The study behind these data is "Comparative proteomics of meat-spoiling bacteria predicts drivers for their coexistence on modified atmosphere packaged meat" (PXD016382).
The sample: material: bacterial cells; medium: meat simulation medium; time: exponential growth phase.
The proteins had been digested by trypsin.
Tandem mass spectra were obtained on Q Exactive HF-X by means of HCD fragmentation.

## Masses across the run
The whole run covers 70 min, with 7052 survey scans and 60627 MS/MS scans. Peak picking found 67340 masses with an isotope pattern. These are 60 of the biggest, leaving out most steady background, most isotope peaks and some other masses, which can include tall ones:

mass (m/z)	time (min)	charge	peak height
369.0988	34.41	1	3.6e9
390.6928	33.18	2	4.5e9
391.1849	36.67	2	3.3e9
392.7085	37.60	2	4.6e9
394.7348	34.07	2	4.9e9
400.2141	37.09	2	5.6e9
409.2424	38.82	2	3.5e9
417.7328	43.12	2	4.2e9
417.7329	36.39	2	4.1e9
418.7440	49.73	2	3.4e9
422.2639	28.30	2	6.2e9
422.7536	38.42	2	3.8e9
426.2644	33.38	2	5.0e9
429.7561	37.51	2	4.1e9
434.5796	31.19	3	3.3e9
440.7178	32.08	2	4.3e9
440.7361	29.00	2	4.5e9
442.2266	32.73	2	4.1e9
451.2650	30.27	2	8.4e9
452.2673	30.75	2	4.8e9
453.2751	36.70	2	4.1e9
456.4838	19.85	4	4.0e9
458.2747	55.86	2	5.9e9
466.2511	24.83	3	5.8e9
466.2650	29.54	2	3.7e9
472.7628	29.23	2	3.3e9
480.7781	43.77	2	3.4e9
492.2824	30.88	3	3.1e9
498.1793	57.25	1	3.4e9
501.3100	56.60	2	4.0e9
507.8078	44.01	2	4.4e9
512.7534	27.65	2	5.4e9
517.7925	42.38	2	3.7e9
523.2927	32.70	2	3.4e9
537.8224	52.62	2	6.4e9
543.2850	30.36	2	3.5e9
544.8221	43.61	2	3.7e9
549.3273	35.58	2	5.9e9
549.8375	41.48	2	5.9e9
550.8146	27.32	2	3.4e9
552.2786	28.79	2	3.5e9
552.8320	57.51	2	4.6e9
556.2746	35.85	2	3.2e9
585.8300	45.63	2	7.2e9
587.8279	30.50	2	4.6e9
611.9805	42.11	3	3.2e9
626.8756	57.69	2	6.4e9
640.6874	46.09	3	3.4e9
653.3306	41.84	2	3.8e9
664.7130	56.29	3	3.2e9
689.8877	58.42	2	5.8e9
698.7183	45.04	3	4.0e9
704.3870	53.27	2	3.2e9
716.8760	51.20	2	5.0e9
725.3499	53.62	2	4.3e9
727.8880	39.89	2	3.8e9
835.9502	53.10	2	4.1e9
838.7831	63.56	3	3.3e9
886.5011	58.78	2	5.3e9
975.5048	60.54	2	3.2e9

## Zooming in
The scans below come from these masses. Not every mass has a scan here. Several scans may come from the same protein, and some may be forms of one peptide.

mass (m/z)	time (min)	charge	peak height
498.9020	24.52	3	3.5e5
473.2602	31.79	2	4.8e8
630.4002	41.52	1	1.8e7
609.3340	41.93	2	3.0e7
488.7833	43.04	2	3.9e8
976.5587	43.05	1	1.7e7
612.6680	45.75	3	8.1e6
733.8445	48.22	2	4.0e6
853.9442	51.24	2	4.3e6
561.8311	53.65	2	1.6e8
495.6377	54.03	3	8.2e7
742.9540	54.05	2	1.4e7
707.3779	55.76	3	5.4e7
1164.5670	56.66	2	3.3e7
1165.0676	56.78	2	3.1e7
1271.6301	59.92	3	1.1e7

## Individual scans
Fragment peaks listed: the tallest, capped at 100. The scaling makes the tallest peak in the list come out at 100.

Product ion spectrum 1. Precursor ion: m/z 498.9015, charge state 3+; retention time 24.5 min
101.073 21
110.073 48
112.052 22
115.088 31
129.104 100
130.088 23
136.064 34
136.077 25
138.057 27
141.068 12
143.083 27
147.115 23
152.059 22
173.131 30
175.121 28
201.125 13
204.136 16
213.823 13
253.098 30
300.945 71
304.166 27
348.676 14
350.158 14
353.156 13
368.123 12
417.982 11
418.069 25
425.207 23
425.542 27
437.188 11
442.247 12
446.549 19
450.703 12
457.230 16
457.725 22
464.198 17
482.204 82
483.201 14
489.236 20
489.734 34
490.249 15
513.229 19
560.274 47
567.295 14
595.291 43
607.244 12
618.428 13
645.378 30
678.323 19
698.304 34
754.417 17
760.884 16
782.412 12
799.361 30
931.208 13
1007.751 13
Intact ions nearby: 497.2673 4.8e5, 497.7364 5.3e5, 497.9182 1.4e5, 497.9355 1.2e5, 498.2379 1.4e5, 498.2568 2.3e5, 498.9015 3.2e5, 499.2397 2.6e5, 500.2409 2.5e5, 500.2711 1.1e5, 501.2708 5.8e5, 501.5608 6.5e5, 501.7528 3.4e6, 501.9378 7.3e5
Ions assigned: 350.16 -> y3, 513.23 -> y4, 698.30 -> y6, 799.36 -> y7, 450.70 -> y8^2, 353.16 -> b4, 482.20 -> b5, 595.29 -> b6, 348.68 -> b7^2, 464.20 -> b5-H2O, 678.32 -> b7-H2O, 567.30 -> a6, 101.07 -> immonium Q, 110.07 -> immonium H, 136.08 -> immonium Y
First choice: HGGTEITTGQYHGH
P(correct): 0.99
Source protein: adenosylhomocysteine nucleosidase (KII88_01045, A0AB35FXN1)

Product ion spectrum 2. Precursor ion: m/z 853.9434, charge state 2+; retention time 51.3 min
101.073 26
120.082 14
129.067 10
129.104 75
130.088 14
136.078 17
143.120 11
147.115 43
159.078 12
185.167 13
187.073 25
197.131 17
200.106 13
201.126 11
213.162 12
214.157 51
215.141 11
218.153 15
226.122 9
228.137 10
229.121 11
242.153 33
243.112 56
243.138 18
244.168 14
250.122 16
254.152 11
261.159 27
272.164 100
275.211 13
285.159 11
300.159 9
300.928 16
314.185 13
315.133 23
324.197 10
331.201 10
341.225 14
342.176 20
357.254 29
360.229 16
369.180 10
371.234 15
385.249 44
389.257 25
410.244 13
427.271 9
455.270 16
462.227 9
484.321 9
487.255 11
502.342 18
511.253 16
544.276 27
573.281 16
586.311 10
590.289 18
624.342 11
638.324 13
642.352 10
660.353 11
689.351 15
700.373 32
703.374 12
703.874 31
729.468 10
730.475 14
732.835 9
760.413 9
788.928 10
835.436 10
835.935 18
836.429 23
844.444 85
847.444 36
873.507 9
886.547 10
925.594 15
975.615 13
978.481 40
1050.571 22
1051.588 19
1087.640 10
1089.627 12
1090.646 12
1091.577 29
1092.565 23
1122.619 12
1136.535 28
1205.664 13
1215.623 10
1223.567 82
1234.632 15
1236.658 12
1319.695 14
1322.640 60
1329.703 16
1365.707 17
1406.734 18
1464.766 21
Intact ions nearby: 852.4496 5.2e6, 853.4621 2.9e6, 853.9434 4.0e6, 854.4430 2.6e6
Ions assigned: 147.12 -> y1, 218.15 -> y2, 462.23 -> y4, 590.29 -> y5, 689.35 -> y6, 836.43 -> y7, 1136.54 -> y10, 1223.57 -> y11, 1322.64 -> y12, 159.08 -> b2, 272.16 -> b3, 385.25 -> b4, 484.32 -> b5, 129.10 -> y1-H2O, 130.09 -> y1-NH3, 201.13 -> y2-NH3, 254.15 -> b3-H2O, 244.17 -> a3, 357.25 -> a4, 101.07 -> immonium Q, 120.08 -> immonium F
First choice: TGLIVSGDQFVQDEAK
P(correct): 0.99
Source protein: adenosylhomocysteine nucleosidase (KII88_01045, A0AB35FXN1)
Probably co-isolated: EGLSNDDMLNILNKK (2+, m/z 852.45): 187.07 -> b2, 275.21 -> y2, 300.16 -> b3, 389.26 -> y3, 502.34 -> y4, 729.47 -> y6

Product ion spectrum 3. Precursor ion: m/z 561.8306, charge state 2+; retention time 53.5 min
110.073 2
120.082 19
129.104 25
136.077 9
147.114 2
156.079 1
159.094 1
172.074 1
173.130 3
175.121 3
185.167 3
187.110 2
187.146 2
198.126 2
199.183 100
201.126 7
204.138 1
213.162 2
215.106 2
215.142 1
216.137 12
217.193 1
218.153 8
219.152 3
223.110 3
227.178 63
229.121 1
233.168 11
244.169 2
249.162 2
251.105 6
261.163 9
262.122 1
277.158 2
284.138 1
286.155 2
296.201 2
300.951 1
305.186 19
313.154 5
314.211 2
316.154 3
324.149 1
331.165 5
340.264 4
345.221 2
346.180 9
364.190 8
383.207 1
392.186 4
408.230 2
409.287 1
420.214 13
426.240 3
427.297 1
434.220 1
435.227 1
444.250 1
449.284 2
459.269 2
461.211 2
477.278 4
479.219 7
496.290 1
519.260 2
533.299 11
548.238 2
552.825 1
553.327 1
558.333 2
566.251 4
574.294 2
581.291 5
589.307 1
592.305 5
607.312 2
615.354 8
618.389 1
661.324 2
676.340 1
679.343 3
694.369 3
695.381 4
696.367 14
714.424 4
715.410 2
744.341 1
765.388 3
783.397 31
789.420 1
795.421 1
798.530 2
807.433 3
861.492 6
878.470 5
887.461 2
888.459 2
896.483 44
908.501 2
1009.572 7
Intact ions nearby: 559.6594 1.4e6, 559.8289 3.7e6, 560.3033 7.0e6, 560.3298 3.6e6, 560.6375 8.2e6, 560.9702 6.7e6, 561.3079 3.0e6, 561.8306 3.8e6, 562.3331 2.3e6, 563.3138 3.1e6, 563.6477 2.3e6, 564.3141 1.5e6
Ions assigned: 218.15 -> y2, 305.19 -> y3, 420.21 -> y4, 533.30 -> y5, 696.37 -> y6, 783.40 -> y7, 896.48 -> y8, 1009.57 -> y9, 227.18 -> b2, 340.26 -> b3, 427.30 -> b4, 201.13 -> y2-NH3, 679.34 -> y6-NH3, 765.39 -> y7-H2O, 878.47 -> y8-H2O, 409.29 -> b4-H2O, 199.18 -> a2, 552.83 -> precursor-H2O^2, 198.13 -> internal SK-H2O, 216.14 -> internal SK, 223.11 -> internal SY-CO, 229.12 -> internal LD, 249.16 -> internal YL-CO, 251.11 -> internal SY, 277.16 -> internal YL, 296.20 -> internal LLS-H2O, 313.15 -> internal DSK-H2O, 314.21 -> internal LLS, 316.15 -> internal LDS, 331.17 -> internal DSK, 346.18 -> internal LSY-H2O, 364.19 -> internal LSY, 392.19 -> internal YLD, 444.25 -> internal LDSK, 477.28 -> internal LLSY, 479.22 -> internal SYLD, 136.08 -> immonium Y, 553.33 -> precursor-H2O^2 iso1
First choice: LLLSYLDSKA
P(correct): 0.99
Source protein: adenosylhomocysteine nucleosidase (KII88_01045, A0AB35FXN1)

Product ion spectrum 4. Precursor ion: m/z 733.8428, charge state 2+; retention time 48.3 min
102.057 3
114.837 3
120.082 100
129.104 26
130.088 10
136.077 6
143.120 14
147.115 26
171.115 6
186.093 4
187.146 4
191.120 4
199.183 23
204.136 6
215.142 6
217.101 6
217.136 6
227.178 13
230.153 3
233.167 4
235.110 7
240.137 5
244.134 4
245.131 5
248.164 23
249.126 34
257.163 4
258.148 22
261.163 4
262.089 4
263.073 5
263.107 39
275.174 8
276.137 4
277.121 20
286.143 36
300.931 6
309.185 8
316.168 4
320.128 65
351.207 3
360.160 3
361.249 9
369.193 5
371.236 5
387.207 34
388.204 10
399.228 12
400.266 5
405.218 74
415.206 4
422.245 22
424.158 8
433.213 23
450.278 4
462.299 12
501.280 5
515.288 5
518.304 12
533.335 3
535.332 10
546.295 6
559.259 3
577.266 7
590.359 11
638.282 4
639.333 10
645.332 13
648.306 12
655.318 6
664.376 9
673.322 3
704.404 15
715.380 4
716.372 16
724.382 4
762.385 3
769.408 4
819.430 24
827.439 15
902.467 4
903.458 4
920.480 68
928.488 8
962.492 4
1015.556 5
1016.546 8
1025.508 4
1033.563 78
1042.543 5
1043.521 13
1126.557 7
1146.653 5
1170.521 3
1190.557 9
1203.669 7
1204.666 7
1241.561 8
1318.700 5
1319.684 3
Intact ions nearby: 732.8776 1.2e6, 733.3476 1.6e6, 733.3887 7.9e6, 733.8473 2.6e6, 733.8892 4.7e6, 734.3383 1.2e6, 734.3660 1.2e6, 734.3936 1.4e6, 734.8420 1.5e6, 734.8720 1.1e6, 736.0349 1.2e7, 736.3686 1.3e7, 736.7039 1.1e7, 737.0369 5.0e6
Ions assigned: nothing assigned
First choice: unknown

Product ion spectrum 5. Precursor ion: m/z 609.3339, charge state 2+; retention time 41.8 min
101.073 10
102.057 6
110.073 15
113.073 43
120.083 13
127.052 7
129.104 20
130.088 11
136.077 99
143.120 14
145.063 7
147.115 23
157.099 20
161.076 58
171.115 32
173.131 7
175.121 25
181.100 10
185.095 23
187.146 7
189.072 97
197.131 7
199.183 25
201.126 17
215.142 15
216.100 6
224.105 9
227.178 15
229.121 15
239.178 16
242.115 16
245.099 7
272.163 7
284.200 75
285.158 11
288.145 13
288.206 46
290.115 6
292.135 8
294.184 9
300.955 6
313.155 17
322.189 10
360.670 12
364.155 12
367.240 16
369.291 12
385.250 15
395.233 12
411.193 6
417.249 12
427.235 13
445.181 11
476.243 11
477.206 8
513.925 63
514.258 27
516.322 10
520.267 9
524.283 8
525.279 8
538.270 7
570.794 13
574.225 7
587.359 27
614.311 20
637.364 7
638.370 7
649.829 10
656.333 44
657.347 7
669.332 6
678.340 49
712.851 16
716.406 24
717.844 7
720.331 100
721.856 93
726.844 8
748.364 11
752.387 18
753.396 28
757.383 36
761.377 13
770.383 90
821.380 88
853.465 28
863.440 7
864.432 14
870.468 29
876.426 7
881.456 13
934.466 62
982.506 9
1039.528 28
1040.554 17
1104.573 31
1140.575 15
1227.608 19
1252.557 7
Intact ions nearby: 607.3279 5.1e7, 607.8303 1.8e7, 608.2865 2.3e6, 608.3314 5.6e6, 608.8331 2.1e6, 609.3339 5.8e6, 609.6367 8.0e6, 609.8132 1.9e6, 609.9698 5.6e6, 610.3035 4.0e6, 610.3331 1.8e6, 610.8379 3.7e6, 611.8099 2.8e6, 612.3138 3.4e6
Ions assigned: 147.12 -> y1, 476.24 -> y4, 720.33 -> y6, 360.67 -> y6^2, 821.38 -> y7, 411.19 -> y7^2, 934.47 -> y8, 524.28 -> y9^2, 1104.57 -> y10, 171.12 -> b2, 284.20 -> b3, 129.10 -> y1-H2O, 130.09 -> y1-NH3, 656.33 -> y6-CH4SO, 757.38 -> y7-CH4SO, 870.47 -> y8-CH4SO, 143.12 -> a2, 385.25 -> internal GIIT, 445.18 -> internal PM[Oxidation]AE, 574.23 -> internal PM[Oxidation]AEE, 102.06 -> immonium E
First choice: IGIITPM[Oxidation]AEEK
P(correct): 0.99
Source protein: adenosylhomocysteine nucleosidase (KII88_01045, A0AB35FXN1)
Probably co-isolated: GMVPSGASTGEHEAVELR (3+, m/z 609.64): 175.12 -> y1, 189.07 -> b2, 288.21 -> y2, 417.25 -> y3, 516.32 -> y4, 587.36 -> y5, 716.41 -> y6, 853.47 -> y7, 982.51 -> y8, 1039.53 -> y9, 1140.58 -> y10, 1227.61 -> y11

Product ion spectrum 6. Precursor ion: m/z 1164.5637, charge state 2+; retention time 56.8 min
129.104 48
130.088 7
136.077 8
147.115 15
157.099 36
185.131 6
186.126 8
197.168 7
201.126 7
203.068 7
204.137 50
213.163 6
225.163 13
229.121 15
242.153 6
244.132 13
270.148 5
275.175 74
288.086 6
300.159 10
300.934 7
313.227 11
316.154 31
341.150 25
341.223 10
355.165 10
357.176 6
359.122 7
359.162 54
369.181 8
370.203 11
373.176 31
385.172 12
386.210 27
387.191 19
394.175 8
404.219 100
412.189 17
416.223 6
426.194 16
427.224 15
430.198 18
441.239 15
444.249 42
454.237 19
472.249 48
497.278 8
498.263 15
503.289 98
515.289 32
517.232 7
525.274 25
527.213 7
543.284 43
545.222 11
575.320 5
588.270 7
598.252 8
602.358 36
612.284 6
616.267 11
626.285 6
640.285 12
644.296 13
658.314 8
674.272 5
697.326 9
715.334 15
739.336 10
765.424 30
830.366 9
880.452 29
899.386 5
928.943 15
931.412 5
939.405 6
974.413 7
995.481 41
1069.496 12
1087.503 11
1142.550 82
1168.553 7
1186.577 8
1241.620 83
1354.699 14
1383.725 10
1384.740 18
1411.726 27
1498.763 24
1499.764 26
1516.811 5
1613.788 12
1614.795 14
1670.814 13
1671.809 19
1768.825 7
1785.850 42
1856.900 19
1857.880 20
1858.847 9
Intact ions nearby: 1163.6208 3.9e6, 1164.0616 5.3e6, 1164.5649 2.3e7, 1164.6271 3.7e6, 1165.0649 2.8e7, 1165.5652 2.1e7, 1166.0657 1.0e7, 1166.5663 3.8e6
Ions assigned: 147.12 -> y1, 204.14 -> y2, 275.18 -> y3, 404.22 -> y4, 503.29 -> y5, 602.36 -> y6, 765.42 -> y7, 880.45 -> y8, 995.48 -> y9, 1142.55 -> y10, 1241.62 -> y11, 1354.70 -> y12, 1411.73 -> y13, 1498.76 -> y14, 1613.79 -> y15, 1670.81 -> y16, 1785.85 -> y17, 928.94 -> y18^2, 157.10 -> b2, 244.13 -> b3, 359.16 -> b4, 472.25 -> b5, 543.28 -> b6, 658.31 -> b7, 715.33 -> b8, 830.37 -> b9, 974.41 -> b11, 1087.50 -> b12, 1186.58 -> b13, 130.09 -> y1-NH3, 186.13 -> y2-H2O, 386.21 -> y4-H2O, 387.19 -> y4-NH3, 1768.83 -> y17-NH3, 341.15 -> b4-H2O, 454.24 -> b5-H2O, 525.27 -> b6-H2O, 697.33 -> b8-H2O, 899.39 -> b10-H2O, 1069.50 -> b12-H2O, 1168.55 -> b13-H2O, 129.10 -> a2, 444.25 -> a5, 515.29 -> a6, 185.13 -> internal LA, 201.13 -> internal DL-CO, 203.07 -> internal SD, 213.16 -> internal IV, 229.12 -> internal DL, 288.09 -> internal N[Deamidated]GD, 300.16 -> internal DLA, 316.15 -> internal SDL, 359.12 -> internal AN[Deamidated]GD, 373.18 -> internal DSGI, 136.08 -> immonium Y, 1499.76 -> y14 iso1, 1614.80 -> y15 iso1, 1671.81 -> y16 iso1
First choice: GVSDLAN[Deamidated]GDSGIVFDDYVVEAGK
P(correct): 0.99
Source protein: adenosylhomocysteine nucleosidase (KII88_01045, A0AB35FXN1)

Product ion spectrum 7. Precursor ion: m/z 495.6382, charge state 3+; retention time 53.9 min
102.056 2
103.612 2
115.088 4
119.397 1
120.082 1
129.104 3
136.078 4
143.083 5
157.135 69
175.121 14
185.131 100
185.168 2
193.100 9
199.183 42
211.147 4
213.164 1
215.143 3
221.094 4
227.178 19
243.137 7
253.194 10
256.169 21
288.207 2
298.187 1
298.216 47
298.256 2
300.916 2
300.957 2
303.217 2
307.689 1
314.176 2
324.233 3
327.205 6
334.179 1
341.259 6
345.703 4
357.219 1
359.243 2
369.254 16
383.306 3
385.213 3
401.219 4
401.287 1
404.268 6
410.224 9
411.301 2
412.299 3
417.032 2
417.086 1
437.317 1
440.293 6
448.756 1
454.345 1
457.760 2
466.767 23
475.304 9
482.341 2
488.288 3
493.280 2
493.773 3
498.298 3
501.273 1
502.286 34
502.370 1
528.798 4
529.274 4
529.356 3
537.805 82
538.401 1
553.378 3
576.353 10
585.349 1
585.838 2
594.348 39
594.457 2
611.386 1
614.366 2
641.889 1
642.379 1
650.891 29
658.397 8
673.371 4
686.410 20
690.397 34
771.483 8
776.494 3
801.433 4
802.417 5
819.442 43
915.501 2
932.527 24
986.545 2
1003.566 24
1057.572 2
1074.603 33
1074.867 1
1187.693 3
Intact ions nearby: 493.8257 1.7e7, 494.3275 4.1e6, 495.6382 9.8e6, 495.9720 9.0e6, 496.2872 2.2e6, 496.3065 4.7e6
Ions assigned: 175.12 -> y1, 303.22 -> y2, 404.27 -> y3, 475.30 -> y4, 576.35 -> y5, 690.40 -> y6, 345.70 -> y6^2, 819.44 -> y7, 410.22 -> y7^2, 932.53 -> y8, 466.77 -> y8^2, 1003.57 -> y9, 502.29 -> y9^2, 1074.60 -> y10, 537.81 -> y10^2, 1187.69 -> y11, 594.35 -> y11^2, 650.89 -> y12^2, 686.41 -> y13^2, 185.13 -> b2, 298.22 -> b3, 411.30 -> b4, 482.34 -> b5, 553.38 -> b6, 673.37 -> y6-NH3, 801.43 -> y7-H2O, 802.42 -> y7-NH3, 401.22 -> y7-H2O^2, 915.50 -> y8-NH3, 457.76 -> y8-H2O^2, 986.55 -> y9-NH3, 493.28 -> y9-H2O^2, 493.77 -> y9-NH3^2, 1057.57 -> y10-NH3, 528.80 -> y10-H2O^2, 585.84 -> y11-NH3^2, 641.89 -> y12-H2O^2, 642.38 -> y12-NH3^2, 157.14 -> a2, 383.31 -> a4, 454.35 -> a5, 115.09 -> internal AA-CO, 143.08 -> internal AA, 199.18 -> internal LI-CO, 215.14 -> internal LE-CO, 227.18 -> internal LI, 243.14 -> internal LE, 256.17 -> internal IAA, 314.18 -> internal ALE, 369.25 -> internal ALIA, 385.21 -> internal AALE, 102.06 -> immonium E
First choice: IALIAALENTATKR
P(correct): 0.99
Source protein: adenosylhomocysteine nucleosidase (KII88_01045, A0AB35FXN1)

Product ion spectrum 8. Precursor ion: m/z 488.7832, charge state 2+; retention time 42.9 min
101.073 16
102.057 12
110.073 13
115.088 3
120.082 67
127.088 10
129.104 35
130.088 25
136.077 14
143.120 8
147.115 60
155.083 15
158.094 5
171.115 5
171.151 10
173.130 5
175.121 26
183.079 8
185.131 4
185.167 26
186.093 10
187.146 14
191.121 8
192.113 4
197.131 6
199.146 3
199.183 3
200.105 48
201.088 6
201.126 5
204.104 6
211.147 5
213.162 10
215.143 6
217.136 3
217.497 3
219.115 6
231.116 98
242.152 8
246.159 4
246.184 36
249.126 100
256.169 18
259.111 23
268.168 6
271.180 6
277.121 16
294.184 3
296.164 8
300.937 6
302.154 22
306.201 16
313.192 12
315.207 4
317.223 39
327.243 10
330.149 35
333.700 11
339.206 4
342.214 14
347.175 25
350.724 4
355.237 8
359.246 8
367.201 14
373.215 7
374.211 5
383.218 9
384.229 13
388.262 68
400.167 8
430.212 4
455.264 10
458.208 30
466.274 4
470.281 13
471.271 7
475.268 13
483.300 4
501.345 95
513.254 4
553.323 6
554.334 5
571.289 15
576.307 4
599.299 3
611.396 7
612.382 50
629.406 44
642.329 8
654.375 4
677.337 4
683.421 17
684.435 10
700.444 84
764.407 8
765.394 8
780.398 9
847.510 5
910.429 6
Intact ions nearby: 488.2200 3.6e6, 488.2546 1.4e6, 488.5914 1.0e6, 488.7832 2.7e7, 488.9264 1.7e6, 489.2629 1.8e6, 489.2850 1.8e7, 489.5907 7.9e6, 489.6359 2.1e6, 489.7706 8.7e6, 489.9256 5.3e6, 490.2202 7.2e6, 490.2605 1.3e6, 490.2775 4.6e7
Ions assigned: 147.12 -> y1, 246.18 -> y2, 317.22 -> y3, 388.26 -> y4, 501.35 -> y5, 629.41 -> y6, 315.21 -> y6^2, 700.44 -> y7, 350.72 -> y7^2, 847.51 -> y8, 277.12 -> b2, 129.10 -> y1-H2O, 130.09 -> y1-NH3, 612.38 -> y6-NH3, 683.42 -> y7-NH3, 342.21 -> y7-NH3^2, 259.11 -> b2-H2O, 330.15 -> b3-H2O, 458.21 -> b4-H2O, 571.29 -> b5-H2O, 642.33 -> b6-H2O, 102.06 -> a1, 249.13 -> a2, 143.12 -> internal AV-CO, 171.12 -> internal AV, 185.13 -> internal LA, 191.12 -> internal FA-CO, 200.11 -> internal AQ, 219.12 -> internal FA, 242.15 -> internal QL, 256.17 -> internal LAA, 313.19 -> internal AQL, 347.18 -> internal FAQ, 355.24 -> internal LAAV, 384.23 -> internal AQLA, 101.07 -> immonium Q, 120.08 -> immonium F
First choice: EFAQLAAVK
P(correct): 0.99
Source protein: adenosylhomocysteine nucleosidase (KII88_01045, A0AB35FXN1)

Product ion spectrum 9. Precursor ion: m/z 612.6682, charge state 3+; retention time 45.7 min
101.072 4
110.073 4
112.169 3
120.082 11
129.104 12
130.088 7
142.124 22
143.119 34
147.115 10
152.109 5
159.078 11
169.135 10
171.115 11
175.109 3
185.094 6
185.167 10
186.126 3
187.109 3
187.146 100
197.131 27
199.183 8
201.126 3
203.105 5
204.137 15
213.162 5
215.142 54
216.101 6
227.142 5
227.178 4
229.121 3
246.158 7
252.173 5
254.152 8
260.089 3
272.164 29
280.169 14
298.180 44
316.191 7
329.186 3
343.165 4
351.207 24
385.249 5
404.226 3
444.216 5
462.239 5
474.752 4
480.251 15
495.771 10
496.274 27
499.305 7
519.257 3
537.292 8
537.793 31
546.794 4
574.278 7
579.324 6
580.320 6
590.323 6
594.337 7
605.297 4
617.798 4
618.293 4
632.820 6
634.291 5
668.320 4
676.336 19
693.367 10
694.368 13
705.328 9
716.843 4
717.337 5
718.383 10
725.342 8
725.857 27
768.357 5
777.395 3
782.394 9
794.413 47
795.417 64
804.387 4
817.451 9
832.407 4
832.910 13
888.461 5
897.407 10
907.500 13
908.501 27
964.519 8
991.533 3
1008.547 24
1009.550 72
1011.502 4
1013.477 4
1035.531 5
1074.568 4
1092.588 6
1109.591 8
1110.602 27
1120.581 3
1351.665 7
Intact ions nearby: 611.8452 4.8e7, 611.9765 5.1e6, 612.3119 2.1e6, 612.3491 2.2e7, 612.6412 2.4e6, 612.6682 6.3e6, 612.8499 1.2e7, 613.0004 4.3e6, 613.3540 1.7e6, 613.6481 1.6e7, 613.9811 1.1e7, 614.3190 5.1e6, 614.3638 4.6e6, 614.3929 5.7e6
Ions assigned: 147.12 -> y1, 590.32 -> y5, 718.38 -> y6, 817.45 -> y7, 964.52 -> y8, 1092.59 -> y9, 546.79 -> y9^2, 632.82 -> y11^2, 1351.67 -> y12, 676.34 -> y12^2, 159.08 -> b2, 272.16 -> b3, 385.25 -> b4, 129.10 -> y1-H2O, 130.09 -> y1-NH3, 1074.57 -> y9-H2O, 537.79 -> y9-H2O^2, 254.15 -> b3-H2O, 101.07 -> immonium Q, 120.08 -> immonium F
First choice: TGLIVSGDQFVQDEAKK selected as M+1
P(correct): 0.99
Source protein: adenosylhomocysteine nucleosidase (KII88_01045, A0AB35FXN1)

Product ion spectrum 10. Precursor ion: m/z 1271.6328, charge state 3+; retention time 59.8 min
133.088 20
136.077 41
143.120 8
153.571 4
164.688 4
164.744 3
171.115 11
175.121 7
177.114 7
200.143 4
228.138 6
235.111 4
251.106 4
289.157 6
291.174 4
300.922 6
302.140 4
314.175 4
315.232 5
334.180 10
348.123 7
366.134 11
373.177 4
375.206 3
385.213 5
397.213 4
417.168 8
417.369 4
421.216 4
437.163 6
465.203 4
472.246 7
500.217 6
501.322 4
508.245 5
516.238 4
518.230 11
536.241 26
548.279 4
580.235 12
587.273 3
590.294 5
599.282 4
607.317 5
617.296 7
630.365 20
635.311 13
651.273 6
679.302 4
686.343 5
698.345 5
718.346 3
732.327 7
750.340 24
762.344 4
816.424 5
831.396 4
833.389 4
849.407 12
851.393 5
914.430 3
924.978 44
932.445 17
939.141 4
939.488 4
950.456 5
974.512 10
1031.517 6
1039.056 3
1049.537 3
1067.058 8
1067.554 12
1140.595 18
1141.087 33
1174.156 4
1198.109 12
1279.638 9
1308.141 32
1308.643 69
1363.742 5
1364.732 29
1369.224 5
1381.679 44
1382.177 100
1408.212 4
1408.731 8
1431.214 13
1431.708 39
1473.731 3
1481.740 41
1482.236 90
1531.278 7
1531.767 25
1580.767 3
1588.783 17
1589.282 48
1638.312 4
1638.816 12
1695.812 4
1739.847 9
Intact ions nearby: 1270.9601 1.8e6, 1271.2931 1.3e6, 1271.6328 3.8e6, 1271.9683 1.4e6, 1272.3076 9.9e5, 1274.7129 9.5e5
Ions assigned: 175.12 -> y1, 501.32 -> y4, 630.37 -> y5, 816.42 -> y7, 1481.74 -> y12, 924.98 -> y15^2, 974.51 -> y16^2, 1067.55 -> y18^2, 1141.09 -> y19^2, 1308.64 -> y22^2, 1382.18 -> y23^2, 1431.71 -> y24^2, 1482.24 -> y25^2, 1531.77 -> y26^2, 1589.28 -> y27^2, 1638.82 -> y28^2, 1739.85 -> y30^2, 171.12 -> b2, 334.18 -> b3, 421.22 -> b4, 536.24 -> b5, 635.31 -> b6, 750.34 -> b7, 849.41 -> b8, 950.46 -> b9, 1049.54 -> b10, 1473.73 -> y25-NH3^2, 1580.77 -> y27-NH3^2, 518.23 -> b5-H2O, 617.30 -> b6-H2O, 732.33 -> b7-H2O, 831.40 -> b8-H2O, 932.45 -> b9-H2O, 1031.52 -> b10-H2O, 143.12 -> a2, 508.25 -> a5, 607.32 -> a6, 200.14 -> internal QV-CO, 228.14 -> internal QV, 235.11 -> internal AY, 251.11 -> internal YS, 302.14 -> internal SDV, 314.18 -> internal VDV, 348.12 -> internal YSD-H2O, 366.13 -> internal YSD, 417.17 -> internal SDVD, 465.20 -> internal YSDV, 136.08 -> immonium Y
First choice: VAYSDVDVTVFGYDFGQ[Deamidated]VPNRPLYYEADEQVVR selected as M+1
P(correct): 0.80
Could also be: VAYSDVDVTVFGYDFGQVPNRPLYYEADEQVVR selected as M+2 - 0.10
The 1 Da shift has two readings: isotope or deamidation.
Source protein: adenosylhomocysteine nucleosidase (KII88_01045, A0AB35FXN1)

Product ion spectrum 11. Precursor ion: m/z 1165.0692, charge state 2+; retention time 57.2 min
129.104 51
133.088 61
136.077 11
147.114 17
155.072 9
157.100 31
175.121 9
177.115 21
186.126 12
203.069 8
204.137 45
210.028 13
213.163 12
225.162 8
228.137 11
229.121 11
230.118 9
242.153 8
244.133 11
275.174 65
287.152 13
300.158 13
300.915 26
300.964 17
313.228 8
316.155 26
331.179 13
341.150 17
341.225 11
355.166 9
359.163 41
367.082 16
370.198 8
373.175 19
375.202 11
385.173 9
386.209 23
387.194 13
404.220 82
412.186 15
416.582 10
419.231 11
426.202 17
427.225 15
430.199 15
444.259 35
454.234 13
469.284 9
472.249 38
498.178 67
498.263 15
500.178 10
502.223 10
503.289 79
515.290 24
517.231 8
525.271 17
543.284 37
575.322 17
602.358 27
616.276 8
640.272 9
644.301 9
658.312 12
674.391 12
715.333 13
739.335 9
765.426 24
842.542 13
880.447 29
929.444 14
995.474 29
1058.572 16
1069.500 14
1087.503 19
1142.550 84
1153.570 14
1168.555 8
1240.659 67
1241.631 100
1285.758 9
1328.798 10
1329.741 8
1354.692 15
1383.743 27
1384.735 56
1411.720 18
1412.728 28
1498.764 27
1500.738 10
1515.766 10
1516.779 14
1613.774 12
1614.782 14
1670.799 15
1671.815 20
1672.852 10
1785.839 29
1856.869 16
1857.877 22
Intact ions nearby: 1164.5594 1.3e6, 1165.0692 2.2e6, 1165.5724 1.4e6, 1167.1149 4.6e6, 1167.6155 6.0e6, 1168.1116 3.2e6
Ions assigned: 147.11 -> y1, 204.14 -> y2, 275.17 -> y3, 404.22 -> y4, 503.29 -> y5, 602.36 -> y6, 765.43 -> y7, 880.45 -> y8, 995.47 -> y9, 1142.55 -> y10, 1241.63 -> y11, 1354.69 -> y12, 1411.72 -> y13, 1498.76 -> y14, 1613.77 -> y15, 1670.80 -> y16, 1785.84 -> y17, 1856.87 -> y18, 157.10 -> b2, 244.13 -> b3, 359.16 -> b4, 472.25 -> b5, 543.28 -> b6, 658.31 -> b7, 715.33 -> b8, 1087.50 -> b12, 186.13 -> y2-H2O, 386.21 -> y4-H2O, 387.19 -> y4-NH3, 341.15 -> b4-H2O, 454.23 -> b5-H2O, 525.27 -> b6-H2O, 1069.50 -> b12-H2O, 1168.56 -> b13-H2O, 129.10 -> a2, 515.29 -> a6, 203.07 -> internal SD, 213.16 -> internal IV, 229.12 -> internal DL, 300.16 -> internal DLA, 316.16 -> internal SDL, 373.18 -> internal DSGI, 136.08 -> immonium Y, 1412.73 -> y13 iso1, 1614.78 -> y15 iso1, 1671.82 -> y16 iso1, 1857.88 -> y18 iso1
First choice: GVSDLAN[Deamidated]GDSGIVFDDYVVEAGK selected as M+1
P(correct): 0.90
Source protein: adenosylhomocysteine nucleosidase (KII88_01045, A0AB35FXN1)

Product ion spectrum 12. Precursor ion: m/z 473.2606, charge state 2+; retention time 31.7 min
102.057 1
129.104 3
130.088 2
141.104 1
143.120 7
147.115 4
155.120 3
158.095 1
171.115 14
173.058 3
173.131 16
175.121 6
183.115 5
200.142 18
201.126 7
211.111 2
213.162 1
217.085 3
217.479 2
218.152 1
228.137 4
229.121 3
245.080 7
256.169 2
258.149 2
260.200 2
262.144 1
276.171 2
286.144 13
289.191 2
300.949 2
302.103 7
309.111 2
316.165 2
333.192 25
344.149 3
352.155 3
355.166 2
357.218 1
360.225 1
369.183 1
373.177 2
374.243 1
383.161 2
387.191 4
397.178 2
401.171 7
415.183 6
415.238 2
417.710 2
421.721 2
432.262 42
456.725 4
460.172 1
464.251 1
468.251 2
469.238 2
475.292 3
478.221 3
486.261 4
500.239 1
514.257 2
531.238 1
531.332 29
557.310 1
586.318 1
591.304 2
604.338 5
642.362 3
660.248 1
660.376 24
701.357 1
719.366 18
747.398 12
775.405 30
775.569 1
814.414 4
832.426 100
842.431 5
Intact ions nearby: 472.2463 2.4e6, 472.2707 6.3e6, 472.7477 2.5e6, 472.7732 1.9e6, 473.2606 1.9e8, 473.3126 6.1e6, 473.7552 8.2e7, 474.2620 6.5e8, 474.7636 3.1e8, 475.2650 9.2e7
Ions assigned: 175.12 -> y1, 276.17 -> y2, 333.19 -> y3, 432.26 -> y4, 531.33 -> y5, 660.38 -> y6, 775.41 -> y7, 832.43 -> y8, 171.12 -> b2, 286.14 -> b3, 514.26 -> b5, 158.10 -> y1-NH3, 316.17 -> y3-NH3, 415.24 -> y4-NH3, 642.36 -> y6-H2O, 814.41 -> y8-H2O, 397.18 -> b4-H2O, 143.12 -> a2, 258.15 -> a3, 486.26 -> a5, 464.25 -> precursor-H2O^2, 173.06 -> internal GD, 211.11 -> internal EV-H2O, 217.09 -> internal DE-CO, 229.12 -> internal EV, 245.08 -> internal DE, 256.17 -> internal VVG, 302.10 -> internal GDE, 344.15 -> internal DEV, 401.17 -> internal GDEV, 102.06 -> immonium E
First choice: IGDEVVGTR
P(correct): 0.99
Source protein: adenosylhomocysteine nucleosidase (KII88_01045, A0AB35FXN1)
Probably co-isolated: TVGVISEDK (2+, m/z 474.26): 147.12 -> y1, 201.13 -> b2, 262.14 -> y2, 357.22 -> b4, 478.22 -> y4, 591.30 -> y5, 747.40 -> y7

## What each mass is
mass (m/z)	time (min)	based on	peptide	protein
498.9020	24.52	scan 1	HGGTEITTGQYHGH	adenosylhomocysteine nucleosidase (A0AB35FXN1)
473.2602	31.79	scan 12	IGDEVVGTR	adenosylhomocysteine nucleosidase (A0AB35FXN1)
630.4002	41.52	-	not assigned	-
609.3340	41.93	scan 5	IGIITPM[Oxidation]AEEK	adenosylhomocysteine nucleosidase (A0AB35FXN1)
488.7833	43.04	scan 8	EFAQLAAVK	adenosylhomocysteine nucleosidase (A0AB35FXN1)
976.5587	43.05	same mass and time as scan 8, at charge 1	EFAQLAAVK	adenosylhomocysteine nucleosidase (A0AB35FXN1)
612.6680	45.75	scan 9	TGLIVSGDQFVQDEAKK selected as M+1	adenosylhomocysteine nucleosidase (A0AB35FXN1)
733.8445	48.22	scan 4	not assigned	-
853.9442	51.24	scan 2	TGLIVSGDQFVQDEAK	adenosylhomocysteine nucleosidase (A0AB35FXN1)
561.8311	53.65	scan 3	LLLSYLDSKA	adenosylhomocysteine nucleosidase (A0AB35FXN1)
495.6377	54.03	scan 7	IALIAALENTATKR	adenosylhomocysteine nucleosidase (A0AB35FXN1)
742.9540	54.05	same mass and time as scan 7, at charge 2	IALIAALENTATKR	adenosylhomocysteine nucleosidase (A0AB35FXN1)
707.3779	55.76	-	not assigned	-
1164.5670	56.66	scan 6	GVSDLAN[Deamidated]GDSGIVFDDYVVEAGK	adenosylhomocysteine nucleosidase (A0AB35FXN1)
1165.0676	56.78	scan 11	GVSDLAN[Deamidated]GDSGIVFDDYVVEAGK selected as M+1	adenosylhomocysteine nucleosidase (A0AB35FXN1)
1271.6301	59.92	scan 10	VAYSDVDVTVFGYDFGQ[Deamidated]VPNRPLYYEADEQVVR selected as M+1 (uncertain)	adenosylhomocysteine nucleosidase (A0AB35FXN1)

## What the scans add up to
- Scans 1, 2, 3, 5, 6, 7, 8, 9, 10, 11 and 12: 10 peptides of adenosylhomocysteine nucleosidase (KII88_01045, A0AB35FXN1). These scans cover residues 3-41, 86-153, 188-210 and 215-224 of its 224 residues.